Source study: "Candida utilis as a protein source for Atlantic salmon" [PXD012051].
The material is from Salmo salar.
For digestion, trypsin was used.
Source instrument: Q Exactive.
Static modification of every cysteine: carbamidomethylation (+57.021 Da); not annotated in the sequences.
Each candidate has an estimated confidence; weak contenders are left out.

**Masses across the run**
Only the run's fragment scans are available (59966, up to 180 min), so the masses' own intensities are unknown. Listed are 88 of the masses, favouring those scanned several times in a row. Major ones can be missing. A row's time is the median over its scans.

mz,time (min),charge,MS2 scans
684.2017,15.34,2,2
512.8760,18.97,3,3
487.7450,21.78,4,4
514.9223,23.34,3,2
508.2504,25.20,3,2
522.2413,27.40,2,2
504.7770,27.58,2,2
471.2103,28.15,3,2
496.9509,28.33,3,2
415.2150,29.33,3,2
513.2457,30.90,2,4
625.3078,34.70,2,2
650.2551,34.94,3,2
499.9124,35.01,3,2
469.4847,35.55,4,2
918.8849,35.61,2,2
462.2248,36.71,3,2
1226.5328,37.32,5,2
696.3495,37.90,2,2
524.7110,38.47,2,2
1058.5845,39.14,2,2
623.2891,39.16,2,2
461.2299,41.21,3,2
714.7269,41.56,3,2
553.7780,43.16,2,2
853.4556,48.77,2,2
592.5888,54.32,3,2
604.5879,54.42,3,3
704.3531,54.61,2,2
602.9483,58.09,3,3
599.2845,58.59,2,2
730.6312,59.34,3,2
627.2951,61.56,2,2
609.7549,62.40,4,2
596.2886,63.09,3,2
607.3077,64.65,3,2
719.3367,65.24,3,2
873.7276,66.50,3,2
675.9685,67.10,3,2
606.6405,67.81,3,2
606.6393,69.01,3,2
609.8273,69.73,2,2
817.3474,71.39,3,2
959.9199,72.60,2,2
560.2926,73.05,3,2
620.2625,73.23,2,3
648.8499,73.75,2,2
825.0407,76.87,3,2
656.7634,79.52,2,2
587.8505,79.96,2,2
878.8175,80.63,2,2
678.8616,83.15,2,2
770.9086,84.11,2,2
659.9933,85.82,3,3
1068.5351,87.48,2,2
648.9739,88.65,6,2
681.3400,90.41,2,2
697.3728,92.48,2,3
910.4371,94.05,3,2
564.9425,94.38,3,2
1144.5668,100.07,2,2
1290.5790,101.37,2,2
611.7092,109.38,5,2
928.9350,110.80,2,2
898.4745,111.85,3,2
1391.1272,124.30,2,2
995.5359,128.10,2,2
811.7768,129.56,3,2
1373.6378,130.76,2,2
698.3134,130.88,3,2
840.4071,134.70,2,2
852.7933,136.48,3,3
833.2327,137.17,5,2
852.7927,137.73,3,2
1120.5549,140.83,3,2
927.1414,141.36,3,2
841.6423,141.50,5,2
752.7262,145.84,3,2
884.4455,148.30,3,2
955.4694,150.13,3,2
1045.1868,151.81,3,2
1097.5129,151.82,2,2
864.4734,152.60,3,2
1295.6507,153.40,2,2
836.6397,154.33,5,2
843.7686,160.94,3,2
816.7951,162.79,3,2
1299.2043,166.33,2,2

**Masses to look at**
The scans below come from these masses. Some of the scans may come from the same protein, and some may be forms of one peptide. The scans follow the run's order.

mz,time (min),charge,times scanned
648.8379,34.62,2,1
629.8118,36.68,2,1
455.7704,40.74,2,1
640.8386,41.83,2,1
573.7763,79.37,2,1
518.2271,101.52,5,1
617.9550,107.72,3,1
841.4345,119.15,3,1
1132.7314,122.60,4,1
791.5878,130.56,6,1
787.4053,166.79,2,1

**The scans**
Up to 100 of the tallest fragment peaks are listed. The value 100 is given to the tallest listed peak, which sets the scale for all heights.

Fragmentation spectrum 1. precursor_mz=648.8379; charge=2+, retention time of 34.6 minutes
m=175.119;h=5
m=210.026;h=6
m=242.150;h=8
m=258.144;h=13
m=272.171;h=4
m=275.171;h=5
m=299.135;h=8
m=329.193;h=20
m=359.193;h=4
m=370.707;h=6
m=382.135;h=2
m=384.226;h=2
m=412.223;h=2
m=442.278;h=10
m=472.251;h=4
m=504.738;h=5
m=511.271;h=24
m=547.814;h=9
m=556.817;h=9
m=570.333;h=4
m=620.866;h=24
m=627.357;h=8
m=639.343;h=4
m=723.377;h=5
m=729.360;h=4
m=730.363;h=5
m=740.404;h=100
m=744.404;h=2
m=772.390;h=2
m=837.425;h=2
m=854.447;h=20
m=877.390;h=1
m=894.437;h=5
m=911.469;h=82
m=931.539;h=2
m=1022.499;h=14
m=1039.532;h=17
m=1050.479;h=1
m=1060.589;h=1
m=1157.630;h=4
Possible identities:
1. SGLQGNP[Oxidation]GQLGPR - 90%
Source protein: Complement C1q subcomponent subunit B (C1QB, C0HBS7)
Matched peaks: 740.404 -> y7, 911.469 -> y9, 329.193 -> y3, 854.447 -> y8, 1039.532 -> y10, 1022.499 -> y10-NH3, 258.144 -> b3, 442.278 -> y4, 242.150 -> internal-LQ, 627.357 -> y6, 299.135 -> internal-P[Oxidation]GQ, 370.707 -> y7^2+, 175.119 -> y1, 723.377 -> y7-NH3, 894.437 -> y9-NH3, 272.171 -> y2, 570.333 -> y5, 837.425 -> y8-NH3

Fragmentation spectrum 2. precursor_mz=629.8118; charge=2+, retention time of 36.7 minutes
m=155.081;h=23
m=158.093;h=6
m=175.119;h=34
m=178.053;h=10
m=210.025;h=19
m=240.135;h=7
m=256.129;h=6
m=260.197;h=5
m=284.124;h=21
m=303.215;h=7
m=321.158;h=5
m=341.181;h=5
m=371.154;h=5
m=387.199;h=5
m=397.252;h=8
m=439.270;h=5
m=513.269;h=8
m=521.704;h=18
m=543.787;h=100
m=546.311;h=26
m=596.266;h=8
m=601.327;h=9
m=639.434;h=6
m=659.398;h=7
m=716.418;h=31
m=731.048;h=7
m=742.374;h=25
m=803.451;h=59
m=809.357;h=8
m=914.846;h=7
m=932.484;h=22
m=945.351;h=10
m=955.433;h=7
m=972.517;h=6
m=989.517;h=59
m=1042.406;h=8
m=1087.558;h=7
Possible identities:
1. GDPGESGLGWKR - 99%
Source protein: Complement C1q subcomponent subunit B (C1QB, C0HBS7)
Matched peaks: 543.787 -> y10^2+, 989.517 -> y9, 803.451 -> y7, 175.119 -> y1, 716.418 -> y6, 546.311 -> y4, 155.081 -> internal-PG, 284.124 -> internal-PGE, 303.215 -> y2, 659.398 -> y5, 158.093 -> y1-NH3, 371.154 -> internal-PGES

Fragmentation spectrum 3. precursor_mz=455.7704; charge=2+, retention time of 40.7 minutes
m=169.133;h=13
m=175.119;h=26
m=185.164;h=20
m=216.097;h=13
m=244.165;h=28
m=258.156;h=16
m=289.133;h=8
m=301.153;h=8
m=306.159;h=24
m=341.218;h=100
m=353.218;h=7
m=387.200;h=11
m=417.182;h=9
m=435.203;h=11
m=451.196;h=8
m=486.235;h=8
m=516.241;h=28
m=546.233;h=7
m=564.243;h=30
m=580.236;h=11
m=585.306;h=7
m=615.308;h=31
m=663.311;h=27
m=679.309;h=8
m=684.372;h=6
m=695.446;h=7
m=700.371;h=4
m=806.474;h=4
Possible identities:
1. NTIQLPPK - 90%
Source protein: Complement C1q subcomponent subunit B (C1QB, C0HBS7)
Matched peaks: 341.218 -> y3, 244.165 -> y2, 216.097 -> b2, 695.446 -> y6
Likely co-fragmented peptide: VKM[Oxidation]EPVVEEMR [z=3] - 175.119 -> y1, 306.159 -> y2, 435.203 -> y3, 564.243 -> y4, 663.311 -> y5, 700.371 -> b6

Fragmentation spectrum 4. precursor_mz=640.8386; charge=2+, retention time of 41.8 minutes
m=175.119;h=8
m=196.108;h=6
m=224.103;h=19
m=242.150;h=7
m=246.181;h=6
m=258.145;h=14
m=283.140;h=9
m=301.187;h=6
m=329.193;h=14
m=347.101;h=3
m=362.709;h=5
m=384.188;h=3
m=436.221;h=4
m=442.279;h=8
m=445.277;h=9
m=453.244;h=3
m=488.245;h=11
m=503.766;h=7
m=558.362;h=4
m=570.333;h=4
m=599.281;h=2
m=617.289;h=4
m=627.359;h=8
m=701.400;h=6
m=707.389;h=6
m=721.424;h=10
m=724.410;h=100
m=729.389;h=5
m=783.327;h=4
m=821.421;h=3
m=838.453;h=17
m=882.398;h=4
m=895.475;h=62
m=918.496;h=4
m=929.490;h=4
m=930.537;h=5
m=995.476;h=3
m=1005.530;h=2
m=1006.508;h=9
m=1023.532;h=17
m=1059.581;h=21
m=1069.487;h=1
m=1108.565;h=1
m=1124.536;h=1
Relative to scan 1, the neutral mass is about 16.00 Da lighter. The peaks in common include that scan's b3, y1, y3, y4, y5 and y6. Moved by the same mass, divided by the ion's charge: that scan's y7 to 724.410, y7^2+ to 362.709, y8 to 838.453, y9 to 895.475, y10 to 1023.532.
Possible identities:
1. SGLQGNPGQLGPR - 99%
Source protein: Complement C1q subcomponent subunit B (C1QB, C0HBS7)
Matched peaks: 724.410 -> y7, 895.475 -> y9, 838.453 -> y8, 1023.532 -> y10, 329.193 -> y3, 258.145 -> b3, 1006.508 -> y10-NH3, 283.140 -> internal-PGQ, 175.119 -> y1, 627.359 -> y6, 442.279 -> y4, 242.150 -> internal-LQ, 707.389 -> y7-NH3, 362.709 -> y7^2+, 570.333 -> y5, 453.244 -> internal-PGQLG, 821.421 -> y8-NH3

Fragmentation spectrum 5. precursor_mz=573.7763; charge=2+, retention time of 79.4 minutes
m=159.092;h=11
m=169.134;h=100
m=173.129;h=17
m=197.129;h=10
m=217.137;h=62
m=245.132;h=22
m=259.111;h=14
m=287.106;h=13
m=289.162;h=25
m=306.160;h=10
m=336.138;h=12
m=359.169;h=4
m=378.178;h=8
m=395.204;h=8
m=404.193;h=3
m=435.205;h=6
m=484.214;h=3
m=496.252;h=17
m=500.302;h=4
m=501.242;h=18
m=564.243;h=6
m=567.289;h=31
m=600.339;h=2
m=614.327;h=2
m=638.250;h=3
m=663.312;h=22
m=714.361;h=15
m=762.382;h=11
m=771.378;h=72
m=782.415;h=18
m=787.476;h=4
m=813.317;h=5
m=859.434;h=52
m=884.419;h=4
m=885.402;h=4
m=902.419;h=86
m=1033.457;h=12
Possible identities:
1. LMMGFATYGR - 99%
Source protein: chitinase (LOC106577510, A0A1S3N6L1)
Matched peaks: 902.419 -> y8, 771.378 -> y7, 217.137 -> a2, 567.289 -> y5, 245.132 -> b2, 496.252 -> y4, 714.361 -> y6, 336.138 -> internal-MGF, 1033.457 -> y9, 378.178 -> y3-NH3, 395.204 -> y3

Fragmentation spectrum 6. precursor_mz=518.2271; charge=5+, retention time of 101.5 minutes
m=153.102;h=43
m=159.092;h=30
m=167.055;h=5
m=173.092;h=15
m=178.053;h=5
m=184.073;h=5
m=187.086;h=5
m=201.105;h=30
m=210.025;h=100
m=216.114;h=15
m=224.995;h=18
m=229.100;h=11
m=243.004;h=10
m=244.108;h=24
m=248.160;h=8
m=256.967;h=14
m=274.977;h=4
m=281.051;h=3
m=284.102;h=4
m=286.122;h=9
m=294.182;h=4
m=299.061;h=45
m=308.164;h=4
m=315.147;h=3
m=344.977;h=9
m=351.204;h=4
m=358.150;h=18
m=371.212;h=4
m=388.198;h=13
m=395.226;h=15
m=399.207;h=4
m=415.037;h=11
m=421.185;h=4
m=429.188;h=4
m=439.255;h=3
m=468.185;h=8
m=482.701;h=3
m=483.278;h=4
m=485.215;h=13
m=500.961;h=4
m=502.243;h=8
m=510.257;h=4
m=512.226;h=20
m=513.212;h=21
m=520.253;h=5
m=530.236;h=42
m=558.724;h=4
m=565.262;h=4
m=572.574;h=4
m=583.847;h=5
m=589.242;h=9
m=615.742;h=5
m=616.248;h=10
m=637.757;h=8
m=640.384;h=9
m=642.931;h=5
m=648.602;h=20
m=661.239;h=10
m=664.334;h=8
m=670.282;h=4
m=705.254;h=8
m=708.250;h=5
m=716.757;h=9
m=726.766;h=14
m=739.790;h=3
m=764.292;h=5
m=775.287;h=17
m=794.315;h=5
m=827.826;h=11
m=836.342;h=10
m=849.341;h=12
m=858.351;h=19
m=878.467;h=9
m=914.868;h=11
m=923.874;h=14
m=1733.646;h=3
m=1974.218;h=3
Possible identities: unidentified

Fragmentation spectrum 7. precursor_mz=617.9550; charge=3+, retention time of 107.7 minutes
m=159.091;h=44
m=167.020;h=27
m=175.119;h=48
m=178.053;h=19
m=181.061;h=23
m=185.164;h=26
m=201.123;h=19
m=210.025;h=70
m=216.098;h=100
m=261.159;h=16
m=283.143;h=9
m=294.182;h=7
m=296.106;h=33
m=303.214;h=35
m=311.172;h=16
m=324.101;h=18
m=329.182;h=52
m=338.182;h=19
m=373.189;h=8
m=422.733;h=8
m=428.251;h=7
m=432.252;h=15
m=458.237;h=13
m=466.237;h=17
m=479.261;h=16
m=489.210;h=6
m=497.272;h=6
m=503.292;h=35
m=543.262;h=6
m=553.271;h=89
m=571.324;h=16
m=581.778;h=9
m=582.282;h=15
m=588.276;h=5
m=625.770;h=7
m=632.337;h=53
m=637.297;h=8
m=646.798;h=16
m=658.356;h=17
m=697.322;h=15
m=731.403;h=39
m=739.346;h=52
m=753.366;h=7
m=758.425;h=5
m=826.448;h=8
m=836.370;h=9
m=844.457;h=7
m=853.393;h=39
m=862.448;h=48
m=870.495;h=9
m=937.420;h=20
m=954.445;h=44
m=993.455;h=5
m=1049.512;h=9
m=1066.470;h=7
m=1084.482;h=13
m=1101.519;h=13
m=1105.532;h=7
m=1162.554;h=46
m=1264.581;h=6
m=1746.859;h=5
Possible identities:
1. SQLVCYFTNWSQYR - 99%
Source protein: chitinase (LOC106577510, A0A1S3N6L1)
Matched peaks: 216.098 -> b2, 553.271 -> y4, 329.182 -> b3, 739.346 -> y5, 175.119 -> y1, 954.445 -> y7, 159.091 -> imm(W), 853.393 -> y6, 296.106 -> internal-CY-CO, 937.420 -> y7-NH3, 338.182 -> y2, 324.101 -> internal-CY, 466.237 -> y3, 311.172 -> b3-H2O, 1101.519 -> y8, 1084.482 -> y8-NH3, 836.370 -> y6-NH3, 373.189 -> internal-LVC, 428.251 -> b4, 489.210 -> internal-TNWS, 1264.581 -> y9, 588.276 -> b5

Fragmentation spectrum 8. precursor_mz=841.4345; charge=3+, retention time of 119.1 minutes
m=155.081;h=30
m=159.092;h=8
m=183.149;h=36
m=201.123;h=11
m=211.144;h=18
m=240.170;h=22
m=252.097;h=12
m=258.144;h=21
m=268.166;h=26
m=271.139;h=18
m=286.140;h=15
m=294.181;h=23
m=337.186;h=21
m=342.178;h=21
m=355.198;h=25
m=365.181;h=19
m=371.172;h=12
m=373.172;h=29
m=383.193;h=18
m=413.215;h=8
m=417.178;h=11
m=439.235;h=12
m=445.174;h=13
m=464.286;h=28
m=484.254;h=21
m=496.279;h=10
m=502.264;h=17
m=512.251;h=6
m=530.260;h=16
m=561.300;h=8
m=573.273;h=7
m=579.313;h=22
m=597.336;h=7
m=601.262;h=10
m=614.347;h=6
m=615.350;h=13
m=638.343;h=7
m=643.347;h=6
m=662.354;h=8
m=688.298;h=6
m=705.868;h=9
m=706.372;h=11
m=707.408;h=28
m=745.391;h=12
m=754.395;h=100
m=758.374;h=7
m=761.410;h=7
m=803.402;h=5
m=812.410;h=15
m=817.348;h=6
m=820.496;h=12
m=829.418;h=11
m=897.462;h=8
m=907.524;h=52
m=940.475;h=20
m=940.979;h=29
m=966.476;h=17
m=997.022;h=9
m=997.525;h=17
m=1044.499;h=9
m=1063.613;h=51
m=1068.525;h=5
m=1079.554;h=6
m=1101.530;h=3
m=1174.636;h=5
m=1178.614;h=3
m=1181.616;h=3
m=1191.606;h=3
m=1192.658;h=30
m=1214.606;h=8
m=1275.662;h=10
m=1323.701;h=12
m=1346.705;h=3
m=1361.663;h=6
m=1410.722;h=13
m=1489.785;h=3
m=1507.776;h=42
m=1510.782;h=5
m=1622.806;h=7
Possible identities:
1. FDGPIISGLDPSMEGVSLKDGLFK - 99%
Source protein: Complement C1q subcomponent subunit B (C1QB, C0HBS7)
Matched peaks: 754.395 -> y14^2+, 907.524 -> y8, 1063.613 -> y10, 1507.776 -> y14, 183.149 -> internal-PI-CO, 1192.658 -> y11, 155.081 -> internal-GP, 940.979 -> y18^2+ isotope, 373.172 -> internal-SGLD, 464.286 -> y4, 707.408 -> y6, 268.166 -> internal-GPI, 294.181 -> y2, 579.313 -> y5, 258.144 -> internal-ISG, 940.475 -> y18^2+, 211.144 -> internal-PI, 383.193 -> internal-DGPI, 502.264 -> a5, 997.525 -> y19^2+ isotope, 530.260 -> b5, 286.140 -> internal-GLD, 445.174 -> internal-PSME, 1410.722 -> y13, 615.350 -> a6, 1323.701 -> y12, 820.496 -> y7, 745.391 -> y14-H2O^2+, 201.123 -> internal-IS, 417.178 -> b4, 706.372 -> y13^2+ isotope, 601.262 -> internal-PSMEGV, 997.022 -> y19^2+, 705.868 -> y13^2+, 561.300 -> y5-H2O, 662.354 -> y12^2+, 1622.806 -> y15, 512.251 -> b5-H2O, 643.347 -> b6, 803.402 -> y15-NH3^2+, 1174.636 -> y11-H2O

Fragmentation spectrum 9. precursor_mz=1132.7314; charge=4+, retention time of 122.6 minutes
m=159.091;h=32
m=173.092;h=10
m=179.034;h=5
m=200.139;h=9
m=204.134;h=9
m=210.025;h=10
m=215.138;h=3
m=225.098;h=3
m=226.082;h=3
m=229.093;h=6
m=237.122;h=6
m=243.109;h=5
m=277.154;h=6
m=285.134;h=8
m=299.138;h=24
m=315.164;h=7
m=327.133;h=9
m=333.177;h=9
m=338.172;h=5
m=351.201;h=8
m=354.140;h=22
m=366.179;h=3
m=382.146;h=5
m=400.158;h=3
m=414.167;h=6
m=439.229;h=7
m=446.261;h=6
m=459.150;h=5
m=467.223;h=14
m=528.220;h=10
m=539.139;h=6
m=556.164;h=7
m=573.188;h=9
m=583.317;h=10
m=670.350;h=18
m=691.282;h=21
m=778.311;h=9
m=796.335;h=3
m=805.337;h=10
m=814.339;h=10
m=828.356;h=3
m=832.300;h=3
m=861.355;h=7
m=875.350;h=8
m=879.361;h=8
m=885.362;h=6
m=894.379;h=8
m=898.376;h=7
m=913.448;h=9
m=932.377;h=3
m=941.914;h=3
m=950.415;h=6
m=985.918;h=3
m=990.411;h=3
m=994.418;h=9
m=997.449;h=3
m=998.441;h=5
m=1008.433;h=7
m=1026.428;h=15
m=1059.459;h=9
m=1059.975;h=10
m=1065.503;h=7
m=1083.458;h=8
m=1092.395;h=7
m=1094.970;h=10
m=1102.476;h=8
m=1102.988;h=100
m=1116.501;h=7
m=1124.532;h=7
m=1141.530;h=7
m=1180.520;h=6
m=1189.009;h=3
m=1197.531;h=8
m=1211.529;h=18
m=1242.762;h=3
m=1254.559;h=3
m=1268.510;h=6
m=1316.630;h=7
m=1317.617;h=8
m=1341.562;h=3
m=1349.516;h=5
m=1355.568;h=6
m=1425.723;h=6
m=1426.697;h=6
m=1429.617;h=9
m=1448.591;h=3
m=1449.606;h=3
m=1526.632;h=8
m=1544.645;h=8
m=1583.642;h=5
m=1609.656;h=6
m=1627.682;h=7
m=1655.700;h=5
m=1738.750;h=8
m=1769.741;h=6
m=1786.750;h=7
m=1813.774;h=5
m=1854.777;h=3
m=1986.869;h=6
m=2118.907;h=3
Possible identities:
1. YYSCGPFGCWAVNNNDDIYLMSLNQDCQNNGWSHIEGK as its M+1 isotope - 75%
2. something else - 25%
Source protein: Fish-egg lectin isoform X1 (fel, A0ABM3F1X3), if the peptide is right
Matched peaks: 159.091 -> imm(W), 299.138 -> a2, 670.350 -> y6, 467.223 -> internal-SHIE, 583.317 -> y5, 333.177 -> y3, 1059.459 -> y18^2+, 327.133 -> b2, 913.448 -> y8, 1429.617 -> y12, 204.134 -> y2, 1197.531 -> y20^2+, 875.350 -> b7, 1544.645 -> y13, 1526.632 -> y13-H2O, 315.164 -> y3-H2O, 1141.530 -> y10, 1786.750 -> y15, 1092.395 -> b9, 1124.532 -> y10-NH3, 1986.869 -> y17, 446.261 -> y4, 950.415 -> y16^2+, 414.167 -> b3, 1769.741 -> y15-NH3, 885.362 -> y15-NH3^2+, 1349.516 -> b11, 1655.700 -> y14-NH3, 459.150 -> internal-NNDD, 941.914 -> y16-NH3^2+, 932.377 -> b8, 1449.606 -> b12 isotope, 1448.591 -> b12, 1189.009 -> y20-NH3^2+, 828.356 -> y14-NH3^2+

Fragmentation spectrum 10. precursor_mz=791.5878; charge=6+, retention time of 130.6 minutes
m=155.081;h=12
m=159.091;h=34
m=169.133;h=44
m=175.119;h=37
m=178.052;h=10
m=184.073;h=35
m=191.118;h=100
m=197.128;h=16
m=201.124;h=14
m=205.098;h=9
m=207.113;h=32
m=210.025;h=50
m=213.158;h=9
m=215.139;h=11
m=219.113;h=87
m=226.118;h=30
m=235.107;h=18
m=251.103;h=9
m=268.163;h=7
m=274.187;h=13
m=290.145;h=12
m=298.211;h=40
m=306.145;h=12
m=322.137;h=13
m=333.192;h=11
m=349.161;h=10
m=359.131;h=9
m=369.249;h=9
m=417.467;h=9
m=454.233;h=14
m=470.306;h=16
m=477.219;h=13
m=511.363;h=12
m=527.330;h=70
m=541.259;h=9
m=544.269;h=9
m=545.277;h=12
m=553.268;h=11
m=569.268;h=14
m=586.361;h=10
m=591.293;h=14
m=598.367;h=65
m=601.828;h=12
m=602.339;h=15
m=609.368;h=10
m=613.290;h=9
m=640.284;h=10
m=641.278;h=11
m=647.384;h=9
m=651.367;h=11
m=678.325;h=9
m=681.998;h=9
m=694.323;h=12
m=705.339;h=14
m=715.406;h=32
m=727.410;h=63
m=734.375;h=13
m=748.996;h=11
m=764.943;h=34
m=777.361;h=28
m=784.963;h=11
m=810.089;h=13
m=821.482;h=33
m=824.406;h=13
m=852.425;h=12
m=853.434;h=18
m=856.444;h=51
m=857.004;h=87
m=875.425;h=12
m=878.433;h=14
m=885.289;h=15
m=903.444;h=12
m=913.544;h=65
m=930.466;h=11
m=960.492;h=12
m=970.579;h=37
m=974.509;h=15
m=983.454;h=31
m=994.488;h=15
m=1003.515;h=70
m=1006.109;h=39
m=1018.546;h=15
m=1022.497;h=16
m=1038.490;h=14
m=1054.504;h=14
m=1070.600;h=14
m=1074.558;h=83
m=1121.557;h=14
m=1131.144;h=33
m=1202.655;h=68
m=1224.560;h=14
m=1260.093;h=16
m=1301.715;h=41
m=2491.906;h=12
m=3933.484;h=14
Possible identities: none found

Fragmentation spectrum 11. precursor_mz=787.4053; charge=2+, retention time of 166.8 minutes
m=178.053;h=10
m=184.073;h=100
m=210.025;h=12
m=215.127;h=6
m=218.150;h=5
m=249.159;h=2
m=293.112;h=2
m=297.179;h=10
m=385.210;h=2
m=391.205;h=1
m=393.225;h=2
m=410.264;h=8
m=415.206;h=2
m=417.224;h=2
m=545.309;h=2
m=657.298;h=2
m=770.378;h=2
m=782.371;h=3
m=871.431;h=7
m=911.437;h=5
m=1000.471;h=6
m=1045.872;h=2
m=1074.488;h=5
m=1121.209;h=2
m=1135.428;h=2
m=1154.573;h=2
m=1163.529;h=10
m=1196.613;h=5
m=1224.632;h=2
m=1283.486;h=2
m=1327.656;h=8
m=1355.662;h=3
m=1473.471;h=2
Possible identities: no peptide assigned

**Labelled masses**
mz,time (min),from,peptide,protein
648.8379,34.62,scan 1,SGLQGNP[Oxidation]GQLGPR,C1QB
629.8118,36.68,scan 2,GDPGESGLGWKR,C1QB
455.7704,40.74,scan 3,NTIQLPPK,C1QB
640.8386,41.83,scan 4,SGLQGNPGQLGPR,C1QB
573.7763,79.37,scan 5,LMMGFATYGR,chitinase (A0A1S3N6L1)
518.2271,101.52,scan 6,unassigned,-
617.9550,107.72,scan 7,SQLVCYFTNWSQYR,chitinase (A0A1S3N6L1)
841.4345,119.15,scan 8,FDGPIISGLDPSMEGVSLKDGLFK,C1QB
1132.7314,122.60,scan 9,YYSCGPFGCWAVNNNDDIYLMSLNQDCQNNGWSHIEGK as its M+1 isotope (uncertain),"fel, if the peptide is right"
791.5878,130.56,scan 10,unassigned,-
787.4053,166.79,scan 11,unassigned,-

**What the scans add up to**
- Scans 1, 2, 3, 4 and 8: 4 peptides of Complement C1q subcomponent subunit B (C1QB, C0HBS7). These scans cover residues 61-72, 86-98, 126-133 and 139-162 of its 249 residues.
- Scans 5 and 7: 2 peptides of chitinase (LOC106577510, A0A1S3N6L1). These scans cover residues 21-34 and 260-269 of its 471 residues.